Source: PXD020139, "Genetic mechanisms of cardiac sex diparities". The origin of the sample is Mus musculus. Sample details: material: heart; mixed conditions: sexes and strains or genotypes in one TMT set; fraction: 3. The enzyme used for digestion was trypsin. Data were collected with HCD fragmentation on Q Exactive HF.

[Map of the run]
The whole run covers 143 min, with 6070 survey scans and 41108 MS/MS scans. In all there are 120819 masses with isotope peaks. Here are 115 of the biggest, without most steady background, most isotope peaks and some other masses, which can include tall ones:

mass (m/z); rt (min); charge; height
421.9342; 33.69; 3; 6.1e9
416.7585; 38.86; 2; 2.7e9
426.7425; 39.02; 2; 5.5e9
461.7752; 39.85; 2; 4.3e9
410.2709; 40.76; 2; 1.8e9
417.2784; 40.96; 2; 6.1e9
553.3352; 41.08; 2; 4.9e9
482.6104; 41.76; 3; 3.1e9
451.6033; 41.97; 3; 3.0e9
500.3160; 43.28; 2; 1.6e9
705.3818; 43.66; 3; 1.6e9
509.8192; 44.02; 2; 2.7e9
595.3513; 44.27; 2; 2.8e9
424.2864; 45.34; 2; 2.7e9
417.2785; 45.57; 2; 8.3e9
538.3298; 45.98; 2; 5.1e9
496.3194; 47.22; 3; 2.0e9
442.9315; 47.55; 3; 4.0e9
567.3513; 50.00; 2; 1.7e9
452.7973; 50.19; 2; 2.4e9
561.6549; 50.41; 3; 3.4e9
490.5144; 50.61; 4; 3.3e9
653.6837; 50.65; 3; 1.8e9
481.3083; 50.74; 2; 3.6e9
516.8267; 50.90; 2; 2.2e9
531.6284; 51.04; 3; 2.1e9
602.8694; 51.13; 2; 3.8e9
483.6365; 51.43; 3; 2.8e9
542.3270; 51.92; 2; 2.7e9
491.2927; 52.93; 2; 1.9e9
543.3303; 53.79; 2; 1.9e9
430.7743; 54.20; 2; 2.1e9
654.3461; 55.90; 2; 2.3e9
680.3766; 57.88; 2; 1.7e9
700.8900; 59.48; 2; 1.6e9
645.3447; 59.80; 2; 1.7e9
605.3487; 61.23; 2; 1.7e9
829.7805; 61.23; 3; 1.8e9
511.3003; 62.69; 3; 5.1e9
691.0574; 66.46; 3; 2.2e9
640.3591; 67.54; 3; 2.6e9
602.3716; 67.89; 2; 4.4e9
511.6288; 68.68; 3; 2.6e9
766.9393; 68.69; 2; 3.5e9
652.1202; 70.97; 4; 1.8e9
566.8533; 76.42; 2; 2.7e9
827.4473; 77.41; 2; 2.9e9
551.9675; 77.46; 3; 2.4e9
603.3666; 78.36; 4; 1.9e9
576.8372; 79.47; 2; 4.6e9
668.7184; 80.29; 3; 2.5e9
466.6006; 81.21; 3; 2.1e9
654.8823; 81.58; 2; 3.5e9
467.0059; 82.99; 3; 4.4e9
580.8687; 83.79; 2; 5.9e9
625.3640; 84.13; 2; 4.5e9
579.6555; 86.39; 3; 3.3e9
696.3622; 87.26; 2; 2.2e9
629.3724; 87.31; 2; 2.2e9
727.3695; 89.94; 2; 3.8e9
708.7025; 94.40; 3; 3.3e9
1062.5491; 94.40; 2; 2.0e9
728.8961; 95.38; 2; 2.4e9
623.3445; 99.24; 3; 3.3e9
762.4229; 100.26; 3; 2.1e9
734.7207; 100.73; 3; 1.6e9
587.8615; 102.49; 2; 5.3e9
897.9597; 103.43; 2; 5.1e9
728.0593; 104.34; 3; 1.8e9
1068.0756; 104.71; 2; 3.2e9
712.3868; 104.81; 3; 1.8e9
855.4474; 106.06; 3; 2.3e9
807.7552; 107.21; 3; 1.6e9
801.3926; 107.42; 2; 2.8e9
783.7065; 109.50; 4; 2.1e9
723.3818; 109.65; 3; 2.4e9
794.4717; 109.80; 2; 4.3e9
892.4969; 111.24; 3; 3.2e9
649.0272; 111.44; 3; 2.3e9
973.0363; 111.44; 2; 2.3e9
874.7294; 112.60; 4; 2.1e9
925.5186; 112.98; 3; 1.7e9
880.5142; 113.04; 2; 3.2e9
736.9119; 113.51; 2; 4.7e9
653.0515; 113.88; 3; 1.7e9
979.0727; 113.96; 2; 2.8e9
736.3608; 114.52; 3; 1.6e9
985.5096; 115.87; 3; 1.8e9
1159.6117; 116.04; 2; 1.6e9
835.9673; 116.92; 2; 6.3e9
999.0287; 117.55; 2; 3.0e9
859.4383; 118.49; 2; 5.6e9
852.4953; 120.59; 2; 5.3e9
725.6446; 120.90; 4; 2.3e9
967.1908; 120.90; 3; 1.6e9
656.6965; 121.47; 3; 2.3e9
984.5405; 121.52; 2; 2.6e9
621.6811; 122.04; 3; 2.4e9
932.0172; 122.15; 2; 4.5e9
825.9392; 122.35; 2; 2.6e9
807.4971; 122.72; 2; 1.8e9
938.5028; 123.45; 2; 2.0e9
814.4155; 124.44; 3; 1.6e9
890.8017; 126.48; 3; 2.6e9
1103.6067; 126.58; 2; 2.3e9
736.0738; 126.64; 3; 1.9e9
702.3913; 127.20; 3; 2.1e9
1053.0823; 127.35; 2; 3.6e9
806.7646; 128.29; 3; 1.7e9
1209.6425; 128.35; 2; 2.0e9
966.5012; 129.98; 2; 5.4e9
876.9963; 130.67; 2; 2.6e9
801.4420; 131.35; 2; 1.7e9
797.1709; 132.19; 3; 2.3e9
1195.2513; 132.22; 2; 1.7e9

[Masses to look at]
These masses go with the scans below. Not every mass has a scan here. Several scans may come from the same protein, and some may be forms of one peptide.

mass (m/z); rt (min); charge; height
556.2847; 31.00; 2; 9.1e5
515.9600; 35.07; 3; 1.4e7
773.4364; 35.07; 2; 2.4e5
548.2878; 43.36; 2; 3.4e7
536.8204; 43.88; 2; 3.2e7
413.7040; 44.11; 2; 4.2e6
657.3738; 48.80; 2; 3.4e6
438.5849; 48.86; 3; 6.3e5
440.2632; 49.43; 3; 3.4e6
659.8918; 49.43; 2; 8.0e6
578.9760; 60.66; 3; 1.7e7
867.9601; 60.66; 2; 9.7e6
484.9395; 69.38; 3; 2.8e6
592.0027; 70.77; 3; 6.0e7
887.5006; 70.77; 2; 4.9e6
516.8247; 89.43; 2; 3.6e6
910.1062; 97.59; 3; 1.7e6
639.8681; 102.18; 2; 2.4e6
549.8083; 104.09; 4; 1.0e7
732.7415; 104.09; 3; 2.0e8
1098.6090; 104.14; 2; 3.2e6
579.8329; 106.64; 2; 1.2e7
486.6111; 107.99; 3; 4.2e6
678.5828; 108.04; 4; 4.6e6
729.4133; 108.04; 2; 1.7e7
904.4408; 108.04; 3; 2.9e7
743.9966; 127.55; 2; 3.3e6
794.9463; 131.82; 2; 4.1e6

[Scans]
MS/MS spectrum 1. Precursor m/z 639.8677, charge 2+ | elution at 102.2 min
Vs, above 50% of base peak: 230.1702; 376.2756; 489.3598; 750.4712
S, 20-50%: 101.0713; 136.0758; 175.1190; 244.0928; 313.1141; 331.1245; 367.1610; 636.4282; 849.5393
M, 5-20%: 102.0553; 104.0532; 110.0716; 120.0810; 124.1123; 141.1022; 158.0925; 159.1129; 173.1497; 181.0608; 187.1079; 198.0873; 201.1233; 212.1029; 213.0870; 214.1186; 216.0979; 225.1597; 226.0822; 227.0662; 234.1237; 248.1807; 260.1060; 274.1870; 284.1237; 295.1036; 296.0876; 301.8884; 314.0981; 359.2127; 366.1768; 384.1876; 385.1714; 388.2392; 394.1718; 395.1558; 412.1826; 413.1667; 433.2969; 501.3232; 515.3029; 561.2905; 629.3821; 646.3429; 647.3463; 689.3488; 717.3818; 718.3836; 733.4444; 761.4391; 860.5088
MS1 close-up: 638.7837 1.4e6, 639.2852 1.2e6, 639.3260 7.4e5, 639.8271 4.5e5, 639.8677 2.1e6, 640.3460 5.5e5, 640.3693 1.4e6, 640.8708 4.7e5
Annotated peaks: [(101.0713, "a1"), (120.0810, "Imm-F"), (159.1129, "internal SV-CO"), (187.1079, "internal SV"), (214.1186, "internal VN"), (216.0979, "a2"), (226.0822, "b2-H2O"), (227.0662, "b2-NH3"), (230.1702, "cleaved tag"), (244.0928, "b2"), (313.1141, "b3-H2O"), (314.0981, "b3-NH3"), (331.1245, "b3"), (376.2756, "y1"), (412.1826, "b4-H2O"), (413.1667, "b4-NH3"), (489.3598, "y2"), (636.4282, "y3"), (733.4444, "y4-NH3"), (750.4712, "y4"), (849.5393, "y5")]
Ranking:
  QDSVVNFLK[+229.1629], probability 0.99
Protein: Carnitine O-acetyltransferase (Crat, P47934)

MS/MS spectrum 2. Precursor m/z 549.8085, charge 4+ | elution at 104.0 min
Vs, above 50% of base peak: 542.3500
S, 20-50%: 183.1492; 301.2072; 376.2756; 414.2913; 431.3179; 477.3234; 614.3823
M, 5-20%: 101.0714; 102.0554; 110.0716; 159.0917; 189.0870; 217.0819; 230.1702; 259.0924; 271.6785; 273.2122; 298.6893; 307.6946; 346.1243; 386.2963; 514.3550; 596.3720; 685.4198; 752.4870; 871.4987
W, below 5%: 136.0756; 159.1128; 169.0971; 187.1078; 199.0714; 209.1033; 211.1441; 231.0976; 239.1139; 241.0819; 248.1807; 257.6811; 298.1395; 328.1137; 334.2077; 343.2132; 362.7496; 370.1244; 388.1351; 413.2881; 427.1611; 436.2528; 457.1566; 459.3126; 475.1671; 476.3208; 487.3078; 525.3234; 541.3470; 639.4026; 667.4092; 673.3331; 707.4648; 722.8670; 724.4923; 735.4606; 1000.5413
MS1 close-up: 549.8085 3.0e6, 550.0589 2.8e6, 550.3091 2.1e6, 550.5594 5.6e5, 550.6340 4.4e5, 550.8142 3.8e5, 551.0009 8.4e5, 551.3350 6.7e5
Annotated peaks: [(101.0714, "Imm-Q"), (102.0554, "Imm-E"), (110.0716, "Imm-H"), (159.0917, "Imm-W"), (159.1128, "internal VS-CO"), (169.0971, "internal VS-H2O"), (183.1492, "internal PI-CO"), (187.1078, "internal VS"), (189.0870, "internal SE-CO"), (199.0714, "internal SE-H2O"), (209.1033, "internal AH"), (211.1441, "internal PI"), (217.0819, "internal SE"), (230.1702, "cleaved tag"), (231.0976, "internal EE-CO"), (239.1139, "internal HT"), (241.0819, "internal EE-H2O"), (259.0924, "internal EE"), (273.2122, "a1"), (298.6893, "y3-H2O^2+"), (301.2072, "b1"), (307.6946, "y3^2+"), (328.1137, "internal SEE-H2O"), (334.2077, "y4-H2O^2+"), (343.2132, "y4^2+"), (346.1243, "internal SEE"), (370.1244, "internal EEE-H2O"), (376.2756, "y1"), (386.2963, "a2"), (388.1351, "internal EEE"), (414.2913, "b2"), (436.2528, "y5^2+"), (459.3126, "y2-H2O"), (475.1671, "internal SEEE"), (477.3234, "y2"), (514.3550, "a3"), (525.3234, "b3-NH3"), (542.3500, "b3"), (596.3720, "y3-H2O"), (614.3823, "y3"), (639.4026, "b4"), (667.4092, "y4-H2O"), (673.3331, "y9^2+"), (685.4198, "y4"), (722.8670, "y10^2+"), (724.4923, "a5"), (735.4606, "b5-NH3"), (752.4870, "b5"), (871.4987, "y5"), (1000.5413, "y6")]
Ranking:
  [+229.1629]-ALQPIVSEEEWAHTK[+229.1629], probability 0.99
Protein: Carnitine O-acetyltransferase (Crat, P47934)

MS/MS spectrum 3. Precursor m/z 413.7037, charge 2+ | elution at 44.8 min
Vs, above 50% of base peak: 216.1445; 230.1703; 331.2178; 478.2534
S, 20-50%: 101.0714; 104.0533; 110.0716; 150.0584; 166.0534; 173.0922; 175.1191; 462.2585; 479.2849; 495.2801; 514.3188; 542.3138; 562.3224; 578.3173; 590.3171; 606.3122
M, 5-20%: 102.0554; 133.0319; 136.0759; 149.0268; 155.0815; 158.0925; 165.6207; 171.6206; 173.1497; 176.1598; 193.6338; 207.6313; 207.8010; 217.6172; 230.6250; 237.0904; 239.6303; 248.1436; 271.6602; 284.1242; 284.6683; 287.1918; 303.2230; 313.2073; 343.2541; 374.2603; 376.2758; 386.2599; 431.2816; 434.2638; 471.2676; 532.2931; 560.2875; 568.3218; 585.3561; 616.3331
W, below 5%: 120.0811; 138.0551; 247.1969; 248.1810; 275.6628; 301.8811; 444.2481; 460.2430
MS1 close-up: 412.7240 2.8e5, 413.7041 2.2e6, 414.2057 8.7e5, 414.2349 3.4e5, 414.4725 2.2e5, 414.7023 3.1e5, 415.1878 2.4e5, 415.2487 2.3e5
Annotated peaks: none
Ranking: no confident match

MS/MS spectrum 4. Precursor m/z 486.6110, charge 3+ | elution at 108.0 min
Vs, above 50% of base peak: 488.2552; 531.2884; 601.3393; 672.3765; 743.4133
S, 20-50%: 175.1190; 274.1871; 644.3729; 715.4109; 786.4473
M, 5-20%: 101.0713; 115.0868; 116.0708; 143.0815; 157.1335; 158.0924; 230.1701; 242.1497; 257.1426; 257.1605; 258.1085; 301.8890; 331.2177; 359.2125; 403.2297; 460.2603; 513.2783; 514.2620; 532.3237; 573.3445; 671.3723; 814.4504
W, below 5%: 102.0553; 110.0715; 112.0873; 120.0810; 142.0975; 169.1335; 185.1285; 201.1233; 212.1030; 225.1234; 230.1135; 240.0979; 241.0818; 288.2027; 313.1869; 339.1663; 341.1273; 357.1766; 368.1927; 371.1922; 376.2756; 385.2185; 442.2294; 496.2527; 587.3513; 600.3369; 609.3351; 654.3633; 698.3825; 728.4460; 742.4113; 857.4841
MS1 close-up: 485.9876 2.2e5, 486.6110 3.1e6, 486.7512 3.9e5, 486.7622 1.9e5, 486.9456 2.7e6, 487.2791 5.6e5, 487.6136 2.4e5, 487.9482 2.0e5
Annotated peaks: [(101.0713, "Imm-Q"), (102.0553, "Imm-E"), (112.0873, "Imm-R-NH3"), (115.0868, "internal AA-CO"), (143.0815, "internal AA"), (157.1335, "internal LA-CO"), (158.0924, "y1-NH3"), (175.1190, "y1"), (185.1285, "internal LA"), (230.1135, "internal QE-CO"), (230.1701, "cleaved tag"), (240.0979, "internal QE-H2O"), (242.1497, "internal LQ"), (257.1426, "y4-H2O^2+"), (257.1605, "y2-NH3"), (258.1085, "internal QE"), (274.1871, "y2"), (313.1869, "internal ALQ"), (331.2177, "a1"), (339.1663, "internal QEV-H2O"), (357.1766, "internal QEV"), (359.2125, "b1"), (371.1922, "internal LQE"), (385.2185, "y3-H2O"), (403.2297, "y3"), (442.2294, "internal ALQE"), (460.2603, "a2"), (488.2552, "b2"), (513.2783, "y4-H2O"), (514.2620, "y4-NH3"), (531.2884, "y4"), (573.3445, "a3"), (601.3393, "b3"), (644.3729, "y5"), (654.3633, "b4-H2O"), (672.3765, "b4"), (698.3825, "y6-NH3"), (715.4109, "y6"), (743.4133, "b5"), (786.4473, "y7"), (814.4504, "b6"), (857.4841, "y8")]
Ranking:
  [+229.1629]-EELAAALQEVR, probability 0.99
Protein: Catenin alpha-3 (Ctnna3, Q65CL1)

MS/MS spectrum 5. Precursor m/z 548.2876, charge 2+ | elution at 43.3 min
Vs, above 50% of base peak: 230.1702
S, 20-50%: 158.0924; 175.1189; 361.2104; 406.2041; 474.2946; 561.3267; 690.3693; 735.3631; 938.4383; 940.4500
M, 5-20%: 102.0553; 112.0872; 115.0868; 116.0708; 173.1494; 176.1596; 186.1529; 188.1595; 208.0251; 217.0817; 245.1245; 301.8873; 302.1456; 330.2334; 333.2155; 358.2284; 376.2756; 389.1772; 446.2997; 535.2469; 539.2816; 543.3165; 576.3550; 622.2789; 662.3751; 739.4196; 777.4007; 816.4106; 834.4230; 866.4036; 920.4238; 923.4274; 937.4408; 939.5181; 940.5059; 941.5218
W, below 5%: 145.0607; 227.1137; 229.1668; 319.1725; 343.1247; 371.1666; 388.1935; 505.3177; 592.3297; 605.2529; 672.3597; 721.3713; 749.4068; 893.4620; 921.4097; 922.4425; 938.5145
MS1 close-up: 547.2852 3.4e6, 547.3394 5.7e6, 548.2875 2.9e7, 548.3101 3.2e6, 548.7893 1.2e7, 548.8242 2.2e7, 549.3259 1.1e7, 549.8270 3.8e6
Annotated peaks: [(102.0553, "Imm-E"), (112.0872, "Imm-R-NH3"), (145.0607, "internal SG"), (158.0924, "y1-NH3"), (175.1189, "y1"), (217.0817, "internal SE"), (230.1702, "cleaved tag"), (245.1245, "y2-NH3"), (302.1456, "y3-NH3"), (319.1725, "y3"), (333.2155, "a1"), (361.2104, "b1"), (388.1935, "y4-H2O"), (389.1772, "y4-NH3"), (406.2041, "y4"), (446.2997, "a2"), (474.2946, "b2"), (535.2469, "y5"), (539.2816, "precursor-H2O^2+"), (543.3165, "b3-H2O"), (561.3267, "b3"), (605.2529, "y6-NH3"), (622.2789, "y6"), (662.3751, "a4"), (672.3597, "b4-H2O"), (690.3693, "b4"), (735.3631, "y7"), (749.4068, "a5"), (777.4007, "b5"), (816.4106, "b6-H2O"), (834.4230, "b6")]
Ranking:
  [+229.1629]-MISESGSR, probability 0.99
Protein: Catenin alpha-3 (Ctnna3, Q65CL1)

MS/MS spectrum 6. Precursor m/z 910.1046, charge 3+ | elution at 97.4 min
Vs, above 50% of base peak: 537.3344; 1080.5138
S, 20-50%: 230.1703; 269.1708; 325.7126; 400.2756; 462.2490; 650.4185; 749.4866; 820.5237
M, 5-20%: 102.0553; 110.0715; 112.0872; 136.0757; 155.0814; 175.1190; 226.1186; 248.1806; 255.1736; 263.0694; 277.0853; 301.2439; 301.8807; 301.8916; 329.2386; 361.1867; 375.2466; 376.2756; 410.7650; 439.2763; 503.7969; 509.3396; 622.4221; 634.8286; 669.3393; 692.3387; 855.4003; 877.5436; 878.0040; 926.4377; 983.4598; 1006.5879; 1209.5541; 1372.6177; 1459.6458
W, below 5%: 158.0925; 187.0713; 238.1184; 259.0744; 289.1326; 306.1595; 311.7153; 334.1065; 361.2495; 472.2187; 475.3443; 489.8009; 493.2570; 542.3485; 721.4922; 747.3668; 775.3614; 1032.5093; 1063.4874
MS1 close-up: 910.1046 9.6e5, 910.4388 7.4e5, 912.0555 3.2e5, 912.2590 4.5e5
Annotated peaks: [(102.0553, "Imm-E"), (110.0715, "Imm-H"), (112.0872, "Imm-R-NH3"), (136.0757, "Imm-Y"), (155.0814, "internal PG"), (158.0925, "y1-NH3"), (175.1190, "y1"), (187.0713, "internal GE"), (226.1186, "internal PGA"), (230.1703, "cleaved tag"), (259.0744, "internal EM[+15.9949]-H2O"), (263.0694, "internal M[+15.9949]D"), (269.1708, "b3^2+"), (277.0853, "internal EM[+15.9949]"), (289.1326, "y2-NH3"), (301.2439, "a1"), (306.1595, "y2"), (325.7126, "b4^2+"), (329.2386, "b1"), (334.1065, "internal GEM[+15.9949]"), (375.2466, "b5^2+"), (400.2756, "b2"), (410.7650, "b6^2+"), (439.2763, "b7^2+"), (462.2490, "y4"), (503.7969, "b8^2+"), (509.3396, "a3"), (537.3344, "b3"), (622.4221, "a4"), (634.8286, "b10^2+"), (650.4185, "b4"), (669.3393, "b11-H2O^2+"), (692.3387, "y6"), (721.4922, "a5"), (749.4866, "b5"), (820.5237, "b6"), (855.4003, "y7"), (877.5436, "b7"), (926.4377, "y8"), (983.4598, "y9"), (1006.5879, "b8"), (1063.4874, "y10-NH3"), (1080.5138, "y10"), (1209.5541, "y11"), (1372.6177, "y12"), (1459.6458, "y13")]
Ranking:
  [+229.1629]-VAHIVAGEM[+15.9949]DSYEPGAYTEGVMR isolated at M+1, probability 0.99
Protein: Catenin alpha-3 (Ctnna3, Q65CL1)

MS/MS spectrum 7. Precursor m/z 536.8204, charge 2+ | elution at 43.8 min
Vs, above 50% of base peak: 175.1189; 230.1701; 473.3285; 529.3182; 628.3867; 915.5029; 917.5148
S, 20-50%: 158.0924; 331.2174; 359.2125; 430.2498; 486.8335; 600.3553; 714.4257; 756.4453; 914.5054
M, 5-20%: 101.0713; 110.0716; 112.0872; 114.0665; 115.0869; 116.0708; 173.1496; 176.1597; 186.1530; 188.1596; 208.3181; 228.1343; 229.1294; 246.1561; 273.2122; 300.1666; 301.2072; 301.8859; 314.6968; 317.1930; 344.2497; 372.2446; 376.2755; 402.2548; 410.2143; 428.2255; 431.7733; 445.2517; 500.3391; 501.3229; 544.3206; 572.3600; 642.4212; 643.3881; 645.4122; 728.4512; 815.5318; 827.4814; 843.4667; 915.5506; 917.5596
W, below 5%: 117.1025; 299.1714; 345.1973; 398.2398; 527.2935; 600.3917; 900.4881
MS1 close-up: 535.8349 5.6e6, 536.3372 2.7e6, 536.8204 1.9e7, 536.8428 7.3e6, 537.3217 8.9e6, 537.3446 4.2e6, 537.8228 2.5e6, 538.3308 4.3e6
Annotated peaks: [(101.0713, "Imm-Q"), (112.0872, "Imm-R-NH3"), (158.0924, "y1-NH3"), (175.1189, "y1"), (228.1343, "internal VQ"), (229.1294, "y2-NH3"), (230.1701, "cleaved tag"), (246.1561, "y2"), (299.1714, "internal VQA"), (300.1666, "y3-NH3"), (317.1930, "y3"), (331.2174, "a1"), (359.2125, "b1"), (398.2398, "internal AVVQ"), (402.2548, "a2"), (428.2255, "y4-NH3"), (430.2498, "b2"), (445.2517, "y4"), (501.3229, "a3"), (527.2935, "y5-NH3"), (529.3182, "b3"), (544.3206, "y5"), (600.3917, "a4"), (628.3867, "b4"), (643.3881, "y6"), (714.4257, "y7"), (728.4512, "a5"), (756.4453, "b5"), (827.4814, "b6")]
Ranking:
  [+229.1629]-EAVVQAAR, probability 0.99
Protein: Catenin alpha-3 (Ctnna3, Q65CL1)

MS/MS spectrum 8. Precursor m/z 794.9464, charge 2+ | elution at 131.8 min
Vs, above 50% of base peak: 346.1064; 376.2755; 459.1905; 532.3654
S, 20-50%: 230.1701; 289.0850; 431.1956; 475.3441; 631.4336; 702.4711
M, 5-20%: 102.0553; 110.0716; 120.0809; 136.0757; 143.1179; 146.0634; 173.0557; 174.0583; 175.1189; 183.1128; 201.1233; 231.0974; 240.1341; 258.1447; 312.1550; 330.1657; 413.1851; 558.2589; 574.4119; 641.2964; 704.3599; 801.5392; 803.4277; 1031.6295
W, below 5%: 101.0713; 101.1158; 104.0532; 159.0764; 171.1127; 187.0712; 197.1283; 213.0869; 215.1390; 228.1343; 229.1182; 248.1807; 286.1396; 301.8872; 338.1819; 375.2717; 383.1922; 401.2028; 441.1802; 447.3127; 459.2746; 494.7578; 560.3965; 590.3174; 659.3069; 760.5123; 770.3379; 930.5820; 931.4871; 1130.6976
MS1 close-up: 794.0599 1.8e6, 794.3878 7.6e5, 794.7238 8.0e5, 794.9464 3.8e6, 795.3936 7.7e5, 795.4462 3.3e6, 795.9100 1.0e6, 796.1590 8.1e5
Annotated peaks: [(102.0553, "Imm-E"), (104.0532, "Imm-M"), (143.1179, "internal GI-CO"), (146.0634, "a1"), (171.1127, "internal GI"), (173.0557, "internal DG"), (174.0583, "b1"), (183.1128, "internal VT-H2O"), (201.1233, "internal VT"), (213.0869, "internal TE-H2O"), (228.1343, "internal AVG"), (229.1182, "internal EV"), (230.1701, "cleaved tag"), (231.0974, "internal TE"), (286.1396, "internal DGI"), (289.0850, "b2"), (312.1550, "internal VTE-H2O"), (330.1657, "internal VTE"), (346.1064, "b3"), (376.2755, "y1"), (401.2028, "internal TEVA"), (431.1956, "a4"), (441.1802, "b4-H2O"), (459.1905, "b4"), (475.3441, "y2"), (532.3654, "y3"), (558.2589, "b5"), (631.4336, "y4"), (641.2964, "b6-H2O"), (659.3069, "b6"), (702.4711, "y5"), (770.3379, "b7-H2O"), (801.5392, "y6"), (930.5820, "y7"), (1031.6295, "y8"), (1130.6976, "y9")]
Ranking:
  [+42.0106]-MDGIVTEVAVGVK[+229.1629], probability 0.99
Protein: Polypyrimidine tract-binding protein 2 (Ptbp2, Q91Z31)

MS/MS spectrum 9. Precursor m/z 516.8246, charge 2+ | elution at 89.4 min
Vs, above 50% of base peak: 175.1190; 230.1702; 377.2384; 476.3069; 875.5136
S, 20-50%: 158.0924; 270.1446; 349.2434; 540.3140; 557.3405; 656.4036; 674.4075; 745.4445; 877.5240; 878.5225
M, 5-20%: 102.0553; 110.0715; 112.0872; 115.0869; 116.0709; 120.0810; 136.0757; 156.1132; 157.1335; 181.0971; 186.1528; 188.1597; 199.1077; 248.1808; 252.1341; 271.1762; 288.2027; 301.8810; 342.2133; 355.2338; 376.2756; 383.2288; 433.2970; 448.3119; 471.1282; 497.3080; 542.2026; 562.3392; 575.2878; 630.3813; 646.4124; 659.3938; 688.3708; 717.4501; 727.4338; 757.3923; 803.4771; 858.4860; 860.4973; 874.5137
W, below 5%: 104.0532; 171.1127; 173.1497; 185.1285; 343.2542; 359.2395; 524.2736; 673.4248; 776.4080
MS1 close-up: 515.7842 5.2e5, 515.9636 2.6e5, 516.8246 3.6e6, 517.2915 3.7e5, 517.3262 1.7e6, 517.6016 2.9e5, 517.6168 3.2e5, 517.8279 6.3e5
Annotated peaks: [(112.0872, "Imm-R-NH3"), (120.0810, "Imm-F"), (157.1335, "internal AL-CO"), (158.0924, "y1-NH3"), (171.1127, "internal PT-CO"), (175.1190, "y1"), (181.0971, "internal PT-H2O"), (185.1285, "internal AL"), (199.1077, "internal PT"), (230.1702, "cleaved tag"), (252.1341, "internal PTA-H2O"), (270.1446, "internal PTA"), (271.1762, "y2-NH3"), (288.2027, "y2"), (342.2133, "y3-NH3"), (349.2434, "a1"), (359.2395, "y3"), (377.2384, "b1"), (383.2288, "internal PTAL"), (448.3119, "a2"), (476.3069, "b2"), (540.3140, "y5-NH3"), (557.3405, "y5"), (646.4124, "a4"), (656.4036, "y6"), (674.4075, "b4"), (717.4501, "a5"), (727.4338, "b5-H2O"), (745.4445, "b5")]
Ranking:
  [+229.1629]-FVPTALR, probability 0.95
Protein: WW domain-binding protein 11 (Wbp11, Q923D5) (or a close relative)

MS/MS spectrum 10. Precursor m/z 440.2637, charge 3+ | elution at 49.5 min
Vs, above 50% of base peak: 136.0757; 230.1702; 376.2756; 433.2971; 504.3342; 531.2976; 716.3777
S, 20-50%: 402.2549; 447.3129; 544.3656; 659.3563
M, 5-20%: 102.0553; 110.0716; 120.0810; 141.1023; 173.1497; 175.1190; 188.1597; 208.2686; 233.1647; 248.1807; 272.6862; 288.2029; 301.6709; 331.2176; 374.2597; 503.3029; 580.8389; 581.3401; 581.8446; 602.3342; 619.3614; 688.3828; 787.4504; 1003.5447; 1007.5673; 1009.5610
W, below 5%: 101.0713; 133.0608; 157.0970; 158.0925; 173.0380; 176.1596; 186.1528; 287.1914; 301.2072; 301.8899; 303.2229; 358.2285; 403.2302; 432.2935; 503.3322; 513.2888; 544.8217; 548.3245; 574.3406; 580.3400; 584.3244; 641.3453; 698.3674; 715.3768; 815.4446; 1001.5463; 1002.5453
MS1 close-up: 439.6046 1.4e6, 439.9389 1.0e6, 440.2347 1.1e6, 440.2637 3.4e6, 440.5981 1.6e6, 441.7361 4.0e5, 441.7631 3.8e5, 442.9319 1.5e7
Annotated peaks: [(102.0553, "Imm-E"), (157.0970, "internal GV"), (230.1702, "cleaved tag"), (303.2229, "a1"), (331.2176, "b1"), (374.2597, "a2"), (376.2756, "y1"), (402.2549, "b2"), (433.2971, "y2"), (503.3029, "a3"), (504.3342, "y3"), (513.2888, "b3-H2O"), (531.2976, "b3"), (574.3406, "a4"), (584.3244, "b4-H2O"), (602.3342, "b4"), (641.3453, "b5-H2O"), (659.3563, "b5"), (688.3828, "a6"), (698.3674, "b6-H2O"), (716.3777, "b6"), (787.4504, "a7"), (815.4446, "b7")]
Ranking:
  [+229.1629]-TAEAGGVAGK[+229.1629], probability 0.99
Protein: Poly [ADP-ribose] polymerase (Parp1, Q921K2)

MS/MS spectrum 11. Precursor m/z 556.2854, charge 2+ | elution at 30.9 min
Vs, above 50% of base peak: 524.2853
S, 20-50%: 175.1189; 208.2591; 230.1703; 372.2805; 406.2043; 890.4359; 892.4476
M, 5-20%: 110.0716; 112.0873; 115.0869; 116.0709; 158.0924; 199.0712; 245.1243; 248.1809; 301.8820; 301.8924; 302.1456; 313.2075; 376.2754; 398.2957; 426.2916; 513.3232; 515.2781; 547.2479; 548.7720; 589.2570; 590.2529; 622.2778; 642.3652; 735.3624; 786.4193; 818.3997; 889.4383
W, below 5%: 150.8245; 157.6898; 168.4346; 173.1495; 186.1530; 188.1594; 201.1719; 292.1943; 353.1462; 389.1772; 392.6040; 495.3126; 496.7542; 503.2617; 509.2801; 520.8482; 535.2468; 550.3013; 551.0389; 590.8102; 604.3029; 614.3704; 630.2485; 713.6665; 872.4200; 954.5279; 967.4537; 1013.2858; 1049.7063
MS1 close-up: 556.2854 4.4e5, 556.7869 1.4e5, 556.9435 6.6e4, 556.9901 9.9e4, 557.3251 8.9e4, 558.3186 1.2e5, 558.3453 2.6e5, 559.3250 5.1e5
Compared with scan 5, this peptide measures about 16.00 Da heavier. Shared peaks include scan 5's y1, y4, y5, y6 and y7.
Annotated peaks: [(112.0873, "Imm-R-NH3"), (158.0924, "y1-NH3"), (175.1189, "y1"), (230.1703, "cleaved tag"), (245.1243, "y2-NH3"), (302.1456, "y3-NH3"), (389.1772, "y4-NH3"), (406.2043, "y4"), (426.2916, "b2-CH4SO"), (513.3232, "b3-CH4SO"), (524.2853, "precursor-CH4SO^2+"), (535.2468, "y5"), (622.2778, "y6"), (642.3652, "b4-CH4SO"), (735.3624, "y7"), (786.4193, "b6-CH4SO")]
Ranking:
  [+229.1629]-M[+15.9949]ISESGSR, probability 0.99
Protein: Catenin alpha-3 (Ctnna3, Q65CL1)

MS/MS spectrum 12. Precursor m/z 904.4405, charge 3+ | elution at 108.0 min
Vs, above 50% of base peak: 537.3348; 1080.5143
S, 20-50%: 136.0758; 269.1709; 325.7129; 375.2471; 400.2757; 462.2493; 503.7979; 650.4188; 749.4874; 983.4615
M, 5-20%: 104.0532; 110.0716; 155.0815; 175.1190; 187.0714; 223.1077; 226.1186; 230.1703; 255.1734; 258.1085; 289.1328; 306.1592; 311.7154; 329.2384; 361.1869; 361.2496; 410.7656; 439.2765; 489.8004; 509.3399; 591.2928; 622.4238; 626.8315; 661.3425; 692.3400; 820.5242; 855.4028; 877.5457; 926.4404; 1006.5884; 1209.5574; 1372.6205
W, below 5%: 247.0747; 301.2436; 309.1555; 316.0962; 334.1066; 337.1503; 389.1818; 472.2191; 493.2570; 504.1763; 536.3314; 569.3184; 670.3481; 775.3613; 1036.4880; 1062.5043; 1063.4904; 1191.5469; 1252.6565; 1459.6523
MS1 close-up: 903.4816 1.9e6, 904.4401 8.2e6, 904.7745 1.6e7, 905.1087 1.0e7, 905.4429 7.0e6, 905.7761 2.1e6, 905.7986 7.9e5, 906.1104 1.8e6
Annotated peaks: [(104.0532, "Imm-M"), (110.0716, "Imm-H"), (136.0758, "Imm-Y"), (155.0815, "internal PG"), (175.1190, "y1"), (187.0714, "internal GE"), (226.1186, "internal PGA"), (230.1703, "cleaved tag"), (247.0747, "internal MD"), (258.1085, "internal AGE"), (269.1709, "b3^2+"), (289.1328, "y2-NH3"), (301.2436, "a1"), (306.1592, "y2"), (316.0962, "internal MDS-H2O"), (325.7129, "b4^2+"), (329.2384, "b1"), (334.1066, "internal MDS"), (375.2471, "b5^2+"), (389.1818, "internal PGAY"), (400.2757, "b2"), (410.7656, "b6^2+"), (439.2765, "b7^2+"), (462.2493, "y4"), (503.7979, "b8^2+"), (509.3399, "a3"), (537.3348, "b3"), (569.3184, "b9^2+"), (591.2928, "y5"), (622.4238, "a4"), (626.8315, "b10^2+"), (650.4188, "b4"), (661.3425, "b11-H2O^2+"), (670.3481, "b11^2+"), (692.3400, "y6"), (749.4874, "b5"), (820.5242, "b6"), (855.4028, "y7"), (877.5457, "b7"), (926.4404, "y8"), (983.4615, "y9"), (1006.5884, "b8"), (1062.5043, "y10-H2O"), (1063.4904, "y10-NH3"), (1080.5143, "y10"), (1191.5469, "y11-H2O"), (1209.5574, "y11"), (1252.6565, "b10"), (1372.6205, "y12"), (1459.6523, "y13")]
Ranking:
  [+229.1629]-VAHIVAGEMDSYEPGAYTEGVMR, probability 0.99
Protein: Catenin alpha-3 (Ctnna3, Q65CL1)

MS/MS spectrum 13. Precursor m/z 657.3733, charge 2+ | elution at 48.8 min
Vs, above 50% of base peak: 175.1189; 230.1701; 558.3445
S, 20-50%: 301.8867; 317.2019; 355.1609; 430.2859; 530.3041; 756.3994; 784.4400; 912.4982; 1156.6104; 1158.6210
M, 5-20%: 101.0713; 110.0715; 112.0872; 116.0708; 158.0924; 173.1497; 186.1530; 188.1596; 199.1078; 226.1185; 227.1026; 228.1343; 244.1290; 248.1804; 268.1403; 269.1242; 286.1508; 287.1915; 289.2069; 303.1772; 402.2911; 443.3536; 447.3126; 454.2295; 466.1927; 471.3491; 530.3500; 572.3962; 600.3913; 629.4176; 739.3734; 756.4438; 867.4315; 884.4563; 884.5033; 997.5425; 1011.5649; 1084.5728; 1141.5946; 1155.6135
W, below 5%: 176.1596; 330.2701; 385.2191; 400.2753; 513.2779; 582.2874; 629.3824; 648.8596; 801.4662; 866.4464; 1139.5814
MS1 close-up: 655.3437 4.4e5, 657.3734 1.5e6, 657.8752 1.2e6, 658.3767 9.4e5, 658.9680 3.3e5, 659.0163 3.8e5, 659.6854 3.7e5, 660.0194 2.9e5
Annotated peaks: [(101.0713, "Imm-Q"), (112.0872, "Imm-R-NH3"), (158.0924, "y1-NH3"), (175.1189, "y1"), (199.1078, "internal PE-CO"), (226.1185, "internal QP"), (227.1026, "internal PE"), (228.1343, "internal QV"), (230.1701, "cleaved tag"), (286.1508, "y2-NH3"), (289.2069, "a1"), (303.1772, "y2"), (317.2019, "b1"), (355.1609, "internal QPE"), (385.2191, "y3-NH3"), (402.2911, "a2"), (430.2859, "b2"), (454.2295, "internal PEQV"), (513.2779, "y4-NH3"), (530.3041, "y4"), (530.3500, "a3"), (558.3445, "b3"), (582.2874, "internal PEQVQ"), (648.8596, "precursor-NH3^2+"), (739.3734, "y6-NH3"), (756.3994, "y6"), (756.4438, "a5"), (784.4400, "b5"), (866.4464, "y7-H2O"), (867.4315, "y7-NH3"), (884.4563, "y7"), (884.5033, "a6"), (912.4982, "b6"), (997.5425, "y8"), (1011.5649, "b7")]
Ranking:
  [+229.1629]-SIQPEQVQR, probability 0.99
Protein: Proton-coupled zinc antiporter SLC30A9, mitochondrial (Slc30a9, Q5IRJ6)

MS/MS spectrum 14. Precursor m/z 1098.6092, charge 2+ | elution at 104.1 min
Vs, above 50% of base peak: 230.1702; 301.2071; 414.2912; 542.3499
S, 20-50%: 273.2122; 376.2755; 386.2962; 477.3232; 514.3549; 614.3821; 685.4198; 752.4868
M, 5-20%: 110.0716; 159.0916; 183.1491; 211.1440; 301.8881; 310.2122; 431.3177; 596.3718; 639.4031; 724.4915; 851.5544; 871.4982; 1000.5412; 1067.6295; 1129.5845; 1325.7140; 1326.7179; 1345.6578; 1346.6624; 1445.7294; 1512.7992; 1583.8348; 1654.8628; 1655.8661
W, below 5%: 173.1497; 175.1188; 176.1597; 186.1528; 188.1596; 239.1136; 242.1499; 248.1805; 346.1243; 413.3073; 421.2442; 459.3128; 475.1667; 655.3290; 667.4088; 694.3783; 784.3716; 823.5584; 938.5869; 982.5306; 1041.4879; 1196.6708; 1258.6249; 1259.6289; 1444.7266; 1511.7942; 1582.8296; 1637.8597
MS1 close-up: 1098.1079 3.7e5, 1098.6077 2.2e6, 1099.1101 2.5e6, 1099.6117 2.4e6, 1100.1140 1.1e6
Same neutral mass as scan 2, at another charge and at about the same time. The peaks in common include scan 2's b4, b5, y1, y2, y3, y4, y5 and y6.
Annotated peaks: [(110.0716, "Imm-H"), (159.0916, "Imm-W"), (183.1491, "internal PI-CO"), (211.1440, "internal PI"), (230.1702, "cleaved tag"), (239.1136, "internal HT"), (242.1499, "internal LQ"), (273.2122, "a1"), (301.2071, "b1"), (310.2122, "internal PIV"), (346.1243, "internal SEE"), (376.2755, "y1"), (386.2962, "a2"), (414.2912, "b2"), (459.3128, "y2-H2O"), (475.1667, "internal SEEE"), (477.3232, "y2"), (514.3549, "a3"), (542.3499, "b3"), (596.3718, "y3-H2O"), (614.3821, "y3"), (639.4031, "b4"), (655.3290, "internal PIVSEE"), (667.4088, "y4-H2O"), (685.4198, "y4"), (724.4915, "a5"), (752.4868, "b5"), (823.5584, "a6"), (851.5544, "b6"), (871.4982, "y5"), (938.5869, "b7"), (982.5306, "y6-H2O"), (1000.5412, "y6"), (1067.6295, "b8"), (1129.5845, "y7"), (1196.6708, "b9"), (1258.6249, "y8"), (1259.6289, "y8 isotope"), (1325.7140, "b10"), (1326.7179, "b10 isotope"), (1345.6578, "y9"), (1346.6624, "y9 isotope"), (1444.7266, "y10"), (1445.7294, "y10 isotope"), (1511.7942, "b11"), (1512.7992, "b11 isotope"), (1582.8296, "b12"), (1583.8348, "b12 isotope"), (1654.8628, "y12"), (1655.8661, "y12 isotope")]
Ranking:
  [+229.1629]-ALQPIVSEEEWAHTK[+229.1629], probability 0.99
Protein: Carnitine O-acetyltransferase (Crat, P47934)

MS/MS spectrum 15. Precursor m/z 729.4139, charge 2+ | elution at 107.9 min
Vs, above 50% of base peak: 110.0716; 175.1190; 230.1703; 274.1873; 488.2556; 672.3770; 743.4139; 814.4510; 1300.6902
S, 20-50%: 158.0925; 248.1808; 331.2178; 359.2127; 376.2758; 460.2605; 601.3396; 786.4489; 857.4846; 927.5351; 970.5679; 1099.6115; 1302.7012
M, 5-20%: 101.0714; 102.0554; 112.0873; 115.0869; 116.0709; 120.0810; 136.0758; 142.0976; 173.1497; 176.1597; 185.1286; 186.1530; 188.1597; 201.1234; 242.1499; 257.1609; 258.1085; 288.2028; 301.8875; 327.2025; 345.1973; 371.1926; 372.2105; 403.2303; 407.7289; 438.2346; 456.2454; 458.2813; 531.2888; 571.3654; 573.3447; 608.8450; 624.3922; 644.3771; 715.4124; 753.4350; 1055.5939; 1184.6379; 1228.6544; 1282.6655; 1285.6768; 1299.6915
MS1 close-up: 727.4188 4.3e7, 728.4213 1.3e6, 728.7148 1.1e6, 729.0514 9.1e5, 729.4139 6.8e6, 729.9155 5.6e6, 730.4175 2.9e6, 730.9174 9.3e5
The same neutral mass as scan 4, in a different charge state and at about the same time. Shared peaks include scan 4's y1, y2, y3, y4, y5, y6, y7 and y8.
Annotated peaks: [(101.0714, "Imm-Q"), (102.0554, "Imm-E"), (112.0873, "Imm-R-NH3"), (158.0925, "y1-NH3"), (175.1190, "y1"), (185.1286, "internal LA"), (230.1703, "cleaved tag"), (242.1499, "internal LQ"), (257.1609, "y2-NH3"), (258.1085, "internal QE"), (274.1873, "y2"), (327.2025, "internal LAAA"), (331.2178, "a1"), (359.2127, "b1"), (371.1926, "internal LQE"), (403.2303, "y3"), (460.2605, "a2"), (488.2556, "b2"), (531.2888, "y4"), (573.3447, "a3"), (601.3396, "b3"), (644.3771, "y5"), (672.3770, "b4"), (715.4124, "y6"), (743.4139, "b5"), (786.4489, "y7"), (814.4510, "b6"), (857.4846, "y8"), (927.5351, "b7"), (970.5679, "y9"), (1055.5939, "b8"), (1099.6115, "y10"), (1184.6379, "b9")]
Ranking:
  [+229.1629]-EELAAALQEVR, probability 0.99
Protein: Catenin alpha-3 (Ctnna3, Q65CL1)

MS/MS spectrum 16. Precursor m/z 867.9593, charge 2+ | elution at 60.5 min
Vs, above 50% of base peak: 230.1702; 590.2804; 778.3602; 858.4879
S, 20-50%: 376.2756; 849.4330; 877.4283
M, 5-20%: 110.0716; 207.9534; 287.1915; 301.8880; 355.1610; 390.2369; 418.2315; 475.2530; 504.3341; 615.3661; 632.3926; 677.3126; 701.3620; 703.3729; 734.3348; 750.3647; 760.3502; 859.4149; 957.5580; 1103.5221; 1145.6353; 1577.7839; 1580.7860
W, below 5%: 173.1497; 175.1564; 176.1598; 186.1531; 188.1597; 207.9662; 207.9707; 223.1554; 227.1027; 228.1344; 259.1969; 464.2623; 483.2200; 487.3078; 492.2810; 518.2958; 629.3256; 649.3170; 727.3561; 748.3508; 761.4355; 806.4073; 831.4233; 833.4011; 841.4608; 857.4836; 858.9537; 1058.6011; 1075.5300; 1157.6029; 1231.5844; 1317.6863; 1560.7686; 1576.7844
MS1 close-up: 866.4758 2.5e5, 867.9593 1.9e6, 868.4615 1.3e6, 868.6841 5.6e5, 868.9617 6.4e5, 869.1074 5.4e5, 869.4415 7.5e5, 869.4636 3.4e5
Annotated peaks: [(227.1027, "internal PE"), (230.1702, "cleaved tag"), (259.1969, "a1"), (287.1915, "b1"), (355.1610, "internal PEQ"), (376.2756, "y1"), (390.2369, "a2"), (418.2315, "b2"), (475.2530, "b3"), (483.2200, "internal PEQQ"), (487.3078, "y2-NH3"), (504.3341, "y2"), (590.2804, "b4"), (615.3661, "y3-NH3"), (632.3926, "y3"), (649.3170, "a5"), (677.3126, "b5"), (750.3647, "a6"), (760.3502, "b6-H2O"), (761.4355, "y4"), (778.3602, "b6"), (841.4608, "y5-NH3"), (849.4330, "a7"), (858.4879, "y5"), (858.9537, "precursor-H2O^2+"), (859.4149, "b7-H2O"), (877.4283, "b7"), (957.5580, "y6"), (1058.6011, "y7"), (1075.5300, "a9"), (1103.5221, "b9"), (1145.6353, "y8"), (1231.5844, "b10"), (1317.6863, "y10")]
Ranking:
  [+229.1629]-GMGDSTVPEQQK[+229.1629], probability 0.99
Protein: Carnitine O-acetyltransferase (Crat, P47934)

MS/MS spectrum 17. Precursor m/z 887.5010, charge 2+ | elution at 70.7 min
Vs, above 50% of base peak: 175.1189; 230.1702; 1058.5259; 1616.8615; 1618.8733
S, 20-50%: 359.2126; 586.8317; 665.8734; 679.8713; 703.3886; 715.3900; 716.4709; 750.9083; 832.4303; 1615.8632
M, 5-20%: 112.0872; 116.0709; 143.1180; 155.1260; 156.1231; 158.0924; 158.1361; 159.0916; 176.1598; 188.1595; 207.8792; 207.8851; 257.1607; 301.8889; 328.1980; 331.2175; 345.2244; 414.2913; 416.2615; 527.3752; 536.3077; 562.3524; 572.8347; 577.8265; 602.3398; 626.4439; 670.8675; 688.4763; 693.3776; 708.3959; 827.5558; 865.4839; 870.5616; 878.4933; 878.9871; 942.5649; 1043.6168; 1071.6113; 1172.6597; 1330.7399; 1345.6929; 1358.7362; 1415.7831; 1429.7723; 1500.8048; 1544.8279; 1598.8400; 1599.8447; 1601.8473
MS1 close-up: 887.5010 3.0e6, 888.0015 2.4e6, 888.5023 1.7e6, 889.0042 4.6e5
Annotated peaks: [(112.0872, "Imm-R-NH3"), (158.0924, "y1-NH3"), (159.0916, "Imm-W"), (175.1189, "y1"), (230.1702, "cleaved tag"), (257.1607, "y2-NH3"), (328.1980, "y3-NH3"), (331.2175, "a1"), (345.2244, "y3"), (359.2126, "b1"), (416.2615, "y4"), (536.3077, "b5^2+"), (577.8265, "b6-H2O^2+"), (586.8317, "b6^2+"), (602.3398, "y5"), (670.8675, "b7-H2O^2+"), (679.8713, "b7^2+"), (688.4763, "a2"), (703.3886, "y6"), (708.3959, "y10^2+"), (715.3900, "b8^2+"), (716.4709, "b2"), (750.9083, "b9^2+"), (832.4303, "y7"), (878.4933, "precursor-H2O^2+"), (878.9871, "precursor-NH3^2+"), (942.5649, "b4"), (1043.6168, "a5"), (1058.5259, "y9"), (1071.6113, "b5"), (1172.6597, "b6"), (1330.7399, "a7"), (1358.7362, "b7"), (1415.7831, "y10"), (1429.7723, "b8"), (1500.8048, "b9")]
Ranking:
  [+229.1629]-EK[+229.1629]PEETWAAVR, probability 0.99
Protein: Catenin alpha-3 (Ctnna3, Q65CL1)

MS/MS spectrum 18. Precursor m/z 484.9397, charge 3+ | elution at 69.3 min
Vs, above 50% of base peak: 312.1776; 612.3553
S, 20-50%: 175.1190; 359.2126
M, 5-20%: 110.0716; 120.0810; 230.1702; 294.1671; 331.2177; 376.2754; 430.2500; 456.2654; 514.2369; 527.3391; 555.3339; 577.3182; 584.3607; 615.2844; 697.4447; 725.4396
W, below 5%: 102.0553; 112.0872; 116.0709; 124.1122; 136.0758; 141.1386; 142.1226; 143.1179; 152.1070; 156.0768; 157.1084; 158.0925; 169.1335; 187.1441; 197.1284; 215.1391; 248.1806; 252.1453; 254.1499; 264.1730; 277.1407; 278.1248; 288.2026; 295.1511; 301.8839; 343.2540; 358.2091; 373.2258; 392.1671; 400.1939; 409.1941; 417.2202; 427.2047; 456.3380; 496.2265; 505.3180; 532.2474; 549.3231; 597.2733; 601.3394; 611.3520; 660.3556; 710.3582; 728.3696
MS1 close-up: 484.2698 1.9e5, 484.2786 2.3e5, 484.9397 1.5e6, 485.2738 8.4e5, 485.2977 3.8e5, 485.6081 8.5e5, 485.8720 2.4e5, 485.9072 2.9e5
Annotated peaks: [(102.0553, "Imm-E"), (110.0716, "Imm-H"), (112.0872, "Imm-R-NH3"), (157.1084, "y1-H2O"), (158.0925, "y1-NH3"), (169.1335, "internal PV-CO"), (175.1190, "y1"), (187.1441, "internal LT-CO"), (197.1284, "internal PV"), (215.1391, "internal LT"), (230.1702, "cleaved tag"), (254.1499, "internal PVG"), (294.1671, "y2-H2O"), (295.1511, "y2-NH3"), (312.1776, "y2"), (331.2177, "a1"), (359.2126, "b1"), (409.1941, "y3-H2O"), (427.2047, "y3"), (456.2654, "b2"), (496.2265, "y4-H2O"), (514.2369, "y4"), (527.3391, "a3"), (555.3339, "b3"), (584.3607, "a4"), (597.2733, "y5-H2O"), (612.3553, "b4"), (615.2844, "y5"), (697.4447, "a5"), (710.3582, "y6-H2O"), (725.4396, "b5"), (728.3696, "y6")]
Ranking:
  [+229.1629]-EPVGILTSN[+0.9840]HR, probability 0.99
Protein: Carnitine O-acetyltransferase (Crat, P47934)

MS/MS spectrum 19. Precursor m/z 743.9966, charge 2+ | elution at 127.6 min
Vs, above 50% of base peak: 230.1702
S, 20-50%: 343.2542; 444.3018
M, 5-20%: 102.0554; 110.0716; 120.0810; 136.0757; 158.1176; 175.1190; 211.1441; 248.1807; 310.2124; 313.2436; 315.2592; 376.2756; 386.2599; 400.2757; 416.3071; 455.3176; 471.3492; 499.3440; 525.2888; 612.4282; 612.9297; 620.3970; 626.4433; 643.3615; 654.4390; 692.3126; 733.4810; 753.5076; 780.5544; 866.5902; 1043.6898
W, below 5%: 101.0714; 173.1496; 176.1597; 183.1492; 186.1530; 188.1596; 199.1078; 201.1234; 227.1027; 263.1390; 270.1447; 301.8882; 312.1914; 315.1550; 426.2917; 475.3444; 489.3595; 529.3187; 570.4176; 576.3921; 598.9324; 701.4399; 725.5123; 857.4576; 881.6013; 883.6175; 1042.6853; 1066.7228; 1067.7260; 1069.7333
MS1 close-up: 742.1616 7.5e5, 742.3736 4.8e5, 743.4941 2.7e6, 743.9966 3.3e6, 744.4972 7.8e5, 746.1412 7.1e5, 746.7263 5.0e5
Annotated peaks: none
Ranking: not identified

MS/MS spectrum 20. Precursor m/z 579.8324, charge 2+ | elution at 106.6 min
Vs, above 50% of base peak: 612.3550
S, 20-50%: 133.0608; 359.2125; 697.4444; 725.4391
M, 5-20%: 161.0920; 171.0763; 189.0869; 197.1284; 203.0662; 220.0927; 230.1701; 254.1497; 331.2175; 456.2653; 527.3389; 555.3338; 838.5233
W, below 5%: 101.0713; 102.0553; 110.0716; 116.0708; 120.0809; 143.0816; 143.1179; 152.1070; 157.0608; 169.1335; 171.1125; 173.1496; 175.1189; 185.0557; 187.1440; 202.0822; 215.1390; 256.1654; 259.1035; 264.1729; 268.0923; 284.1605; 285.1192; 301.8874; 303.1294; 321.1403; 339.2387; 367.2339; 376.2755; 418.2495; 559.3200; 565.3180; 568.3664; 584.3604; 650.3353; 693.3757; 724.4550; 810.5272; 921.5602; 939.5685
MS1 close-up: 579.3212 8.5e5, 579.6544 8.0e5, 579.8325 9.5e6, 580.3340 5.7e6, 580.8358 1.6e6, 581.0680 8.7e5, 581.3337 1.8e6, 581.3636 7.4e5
Relative to scan 18, the neutral mass is about 294.15 Da lighter. Recurring here: that scan's b1, b2, b3, b4 and b5. Moved by the same mass: scan 18's y3 to 133.0608 (y1 here), y4 to 220.0927 (y2 here), y5 to 321.1403 (y3 here).
Annotated peaks: [(102.0553, "Imm-E"), (133.0608, "y1"), (143.1179, "internal GI-CO"), (161.0920, "internal TS-CO"), (169.1335, "internal PV-CO"), (171.0763, "internal TS-H2O"), (171.1125, "internal GI"), (187.1440, "internal LT-CO"), (189.0869, "internal TS"), (197.1284, "internal PV"), (202.0822, "y2-H2O"), (203.0662, "y2-NH3"), (215.1390, "internal LT"), (220.0927, "y2"), (230.1701, "cleaved tag"), (254.1497, "internal PVG"), (303.1294, "y3-H2O"), (321.1403, "y3"), (331.2175, "a1"), (359.2125, "b1"), (367.2339, "internal PVGI"), (456.2653, "b2"), (527.3389, "a3"), (555.3338, "b3"), (584.3604, "a4"), (612.3550, "b4"), (697.4444, "a5"), (725.4391, "b5"), (810.5272, "a6"), (838.5233, "b6"), (921.5602, "b7-H2O"), (939.5685, "b7")]
Ranking:
  [+229.1629]-EPVGILTSN, probability 0.99
Protein: Carnitine O-acetyltransferase (Crat, P47934)

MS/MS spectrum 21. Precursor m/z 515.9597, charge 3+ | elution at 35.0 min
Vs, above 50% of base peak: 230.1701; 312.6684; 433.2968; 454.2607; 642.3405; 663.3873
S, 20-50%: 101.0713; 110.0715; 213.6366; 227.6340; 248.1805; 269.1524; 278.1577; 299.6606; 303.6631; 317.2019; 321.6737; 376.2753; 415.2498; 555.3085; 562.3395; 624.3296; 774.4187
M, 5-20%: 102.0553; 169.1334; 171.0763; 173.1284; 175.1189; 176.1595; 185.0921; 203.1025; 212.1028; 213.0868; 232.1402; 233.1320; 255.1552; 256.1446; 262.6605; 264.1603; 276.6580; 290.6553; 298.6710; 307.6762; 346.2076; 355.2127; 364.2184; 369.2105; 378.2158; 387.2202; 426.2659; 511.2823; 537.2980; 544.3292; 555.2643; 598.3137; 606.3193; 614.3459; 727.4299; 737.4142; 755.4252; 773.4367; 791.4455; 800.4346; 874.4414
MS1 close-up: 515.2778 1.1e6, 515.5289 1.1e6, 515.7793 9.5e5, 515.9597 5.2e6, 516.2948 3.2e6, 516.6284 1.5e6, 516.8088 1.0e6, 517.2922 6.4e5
Annotated peaks: [(101.0713, "Imm-Q"), (102.0553, "Imm-E"), (110.0715, "Imm-H"), (227.6340, "b2^2+"), (230.1701, "cleaved tag"), (269.1524, "b3-H2O^2+"), (278.1577, "b3^2+"), (312.6684, "b4-H2O^2+"), (317.2019, "b1"), (321.6737, "b4^2+"), (369.2105, "b5-H2O^2+"), (376.2753, "y1"), (378.2158, "b5^2+"), (387.2202, "y5-H2O^2+"), (426.2659, "a2"), (433.2968, "y2"), (454.2607, "b2"), (537.2980, "b3-H2O"), (544.3292, "y3-H2O"), (555.3085, "b3"), (562.3395, "y3"), (614.3459, "a4"), (624.3296, "b4-H2O"), (642.3405, "b4"), (663.3873, "y4"), (727.4299, "a5"), (737.4142, "b5-H2O"), (755.4252, "b5"), (773.4367, "y5-H2O"), (774.4187, "y5-NH3"), (791.4455, "y5")]
Ranking:
  [+229.1629]-SHTSIQTEGK[+229.1629], probability 0.99
Protein: Catenin alpha-3 (Ctnna3, Q65CL1)

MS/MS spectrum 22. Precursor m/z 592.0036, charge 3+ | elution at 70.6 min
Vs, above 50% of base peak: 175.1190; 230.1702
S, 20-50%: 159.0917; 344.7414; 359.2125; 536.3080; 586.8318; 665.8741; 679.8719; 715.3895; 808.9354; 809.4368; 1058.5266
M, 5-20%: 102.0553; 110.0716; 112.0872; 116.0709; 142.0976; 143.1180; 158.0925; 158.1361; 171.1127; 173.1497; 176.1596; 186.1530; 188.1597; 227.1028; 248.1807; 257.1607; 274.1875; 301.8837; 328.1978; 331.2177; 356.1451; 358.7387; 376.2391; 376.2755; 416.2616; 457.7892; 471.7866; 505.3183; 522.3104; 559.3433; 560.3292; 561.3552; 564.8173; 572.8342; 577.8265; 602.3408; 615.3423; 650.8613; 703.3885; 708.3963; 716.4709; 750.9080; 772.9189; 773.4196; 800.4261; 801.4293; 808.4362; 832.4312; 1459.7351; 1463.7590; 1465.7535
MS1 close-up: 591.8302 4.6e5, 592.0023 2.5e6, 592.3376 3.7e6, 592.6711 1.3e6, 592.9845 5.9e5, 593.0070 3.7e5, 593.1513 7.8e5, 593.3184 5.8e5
Same neutral mass as scan 17, at another charge and at about the same time. The peaks in common include scan 17's b9^2+, y1, y4, y5, y6, y7, y9 and y10^2+.
Annotated peaks: [(102.0553, "Imm-E"), (112.0872, "Imm-R-NH3"), (143.1180, "internal AV-CO"), (158.0925, "y1-NH3"), (159.0917, "Imm-W"), (171.1127, "internal AV"), (175.1190, "y1"), (227.1028, "internal PE"), (230.1702, "cleaved tag"), (257.1607, "y2-NH3"), (274.1875, "y2"), (328.1978, "y3-NH3"), (331.2177, "a1"), (356.1451, "internal PEE"), (358.7387, "b2^2+"), (359.2125, "b1"), (416.2616, "y4"), (471.7866, "b4^2+"), (536.3080, "b5^2+"), (577.8265, "b6-H2O^2+"), (586.8318, "b6^2+"), (602.3408, "y5"), (679.8719, "b7^2+"), (703.3885, "y6"), (708.3963, "y10^2+"), (715.3895, "b8^2+"), (716.4709, "b2"), (750.9080, "b9^2+"), (832.4312, "y7"), (1058.5266, "y9")]
Ranking:
  [+229.1629]-EK[+229.1629]PEETWAAVR, probability 0.99
Protein: Catenin alpha-3 (Ctnna3, Q65CL1)

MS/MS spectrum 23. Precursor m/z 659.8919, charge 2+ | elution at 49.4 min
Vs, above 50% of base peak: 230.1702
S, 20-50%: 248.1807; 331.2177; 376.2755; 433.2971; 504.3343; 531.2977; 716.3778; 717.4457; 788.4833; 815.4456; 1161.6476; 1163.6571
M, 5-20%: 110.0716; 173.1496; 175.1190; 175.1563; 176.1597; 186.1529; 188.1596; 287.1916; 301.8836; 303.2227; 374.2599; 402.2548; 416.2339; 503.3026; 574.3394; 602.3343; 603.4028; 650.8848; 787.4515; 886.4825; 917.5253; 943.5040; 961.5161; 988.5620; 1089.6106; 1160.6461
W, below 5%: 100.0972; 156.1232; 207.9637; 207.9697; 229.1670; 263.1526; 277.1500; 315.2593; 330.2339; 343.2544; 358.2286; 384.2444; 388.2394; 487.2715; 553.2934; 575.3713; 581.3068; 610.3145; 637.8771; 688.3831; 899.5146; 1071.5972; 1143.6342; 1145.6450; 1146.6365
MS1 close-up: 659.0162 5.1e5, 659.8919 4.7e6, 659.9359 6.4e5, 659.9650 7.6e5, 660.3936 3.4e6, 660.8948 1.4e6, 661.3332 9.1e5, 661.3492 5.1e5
Same neutral mass as scan 10, at another charge and at about the same time. Shared peaks include scan 10's b2, b3, b4, b6, b7, y1, y2 and y3.
Annotated peaks: [(230.1702, "cleaved tag"), (303.2227, "a1"), (331.2177, "b1"), (374.2599, "a2"), (376.2755, "y1"), (384.2444, "b2-H2O"), (402.2548, "b2"), (433.2971, "y2"), (503.3026, "a3"), (504.3343, "y3"), (531.2977, "b3"), (574.3394, "a4"), (602.3343, "b4"), (603.4028, "y4"), (650.8848, "precursor-H2O^2+"), (688.3831, "a6"), (716.3778, "b6"), (717.4457, "y6"), (787.4515, "a7"), (788.4833, "y7"), (815.4456, "b7"), (886.4825, "b8"), (899.5146, "y8-H2O"), (917.5253, "y8"), (943.5040, "b9"), (988.5620, "y9")]
Ranking:
  [+229.1629]-TAEAGGVAGK[+229.1629], probability 0.99
Protein: Poly [ADP-ribose] polymerase (Parp1, Q921K2)

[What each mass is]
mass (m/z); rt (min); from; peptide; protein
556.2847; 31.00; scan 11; [+229.1629]-M[+15.9949]ISESGSR; Ctnna3
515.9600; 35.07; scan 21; [+229.1629]-SHTSIQTEGK[+229.1629]; Ctnna3
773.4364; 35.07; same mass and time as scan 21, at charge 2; [+229.1629]-SHTSIQTEGK[+229.1629]; Ctnna3
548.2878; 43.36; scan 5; [+229.1629]-MISESGSR; Ctnna3
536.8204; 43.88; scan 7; [+229.1629]-EAVVQAAR; Ctnna3
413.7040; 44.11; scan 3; unassigned; -
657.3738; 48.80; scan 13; [+229.1629]-SIQPEQVQR; Slc30a9
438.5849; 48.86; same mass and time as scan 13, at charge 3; [+229.1629]-SIQPEQVQR; Slc30a9
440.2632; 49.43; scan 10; [+229.1629]-TAEAGGVAGK[+229.1629]; Parp1
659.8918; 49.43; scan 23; [+229.1629]-TAEAGGVAGK[+229.1629]; Parp1
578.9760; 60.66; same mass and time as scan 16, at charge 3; [+229.1629]-GMGDSTVPEQQK[+229.1629]; Crat
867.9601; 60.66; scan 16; [+229.1629]-GMGDSTVPEQQK[+229.1629]; Crat
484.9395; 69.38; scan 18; [+229.1629]-EPVGILTSN[+0.9840]HR; Crat
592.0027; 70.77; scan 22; [+229.1629]-EK[+229.1629]PEETWAAVR; Ctnna3
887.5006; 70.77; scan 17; [+229.1629]-EK[+229.1629]PEETWAAVR; Ctnna3
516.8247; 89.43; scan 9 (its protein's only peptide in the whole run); [+229.1629]-FVPTALR; Wbp11 (or a close relative) (rests on one peptide)
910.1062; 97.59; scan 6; [+229.1629]-VAHIVAGEM[+15.9949]DSYEPGAYTEGVMR isolated at M+1; Ctnna3
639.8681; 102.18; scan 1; QDSVVNFLK[+229.1629]; Crat
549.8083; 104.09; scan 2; [+229.1629]-ALQPIVSEEEWAHTK[+229.1629]; Crat
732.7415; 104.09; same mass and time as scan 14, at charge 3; [+229.1629]-ALQPIVSEEEWAHTK[+229.1629]; Crat
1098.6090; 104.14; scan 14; [+229.1629]-ALQPIVSEEEWAHTK[+229.1629]; Crat
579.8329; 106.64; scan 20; [+229.1629]-EPVGILTSN; Crat
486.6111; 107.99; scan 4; [+229.1629]-EELAAALQEVR; Ctnna3
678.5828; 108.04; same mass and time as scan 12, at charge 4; [+229.1629]-VAHIVAGEMDSYEPGAYTEGVMR; Ctnna3
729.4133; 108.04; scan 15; [+229.1629]-EELAAALQEVR; Ctnna3
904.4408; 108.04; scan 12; [+229.1629]-VAHIVAGEMDSYEPGAYTEGVMR; Ctnna3
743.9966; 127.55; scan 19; unassigned; -
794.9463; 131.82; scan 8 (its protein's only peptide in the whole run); [+42.0106]-MDGIVTEVAVGVK[+229.1629]; Ptbp2 (rests on one peptide)

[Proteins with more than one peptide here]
- Scans 1, 2, 14, 16, 18 and 20: 5 peptides of Carnitine O-acetyltransferase (Crat, P47934). These scans cover residues 53-67, 187-195, 246-256 and 481-492 of its 626 residues.
- Scans 4, 5, 6, 7, 11, 12, 15, 17, 21 and 22: 6 peptides of Catenin alpha-3 (Ctnna3, Q65CL1). These scans cover residues 85-95, 119-126, 547-569, 647-656, 737-744 and 862-872 of its 895 residues.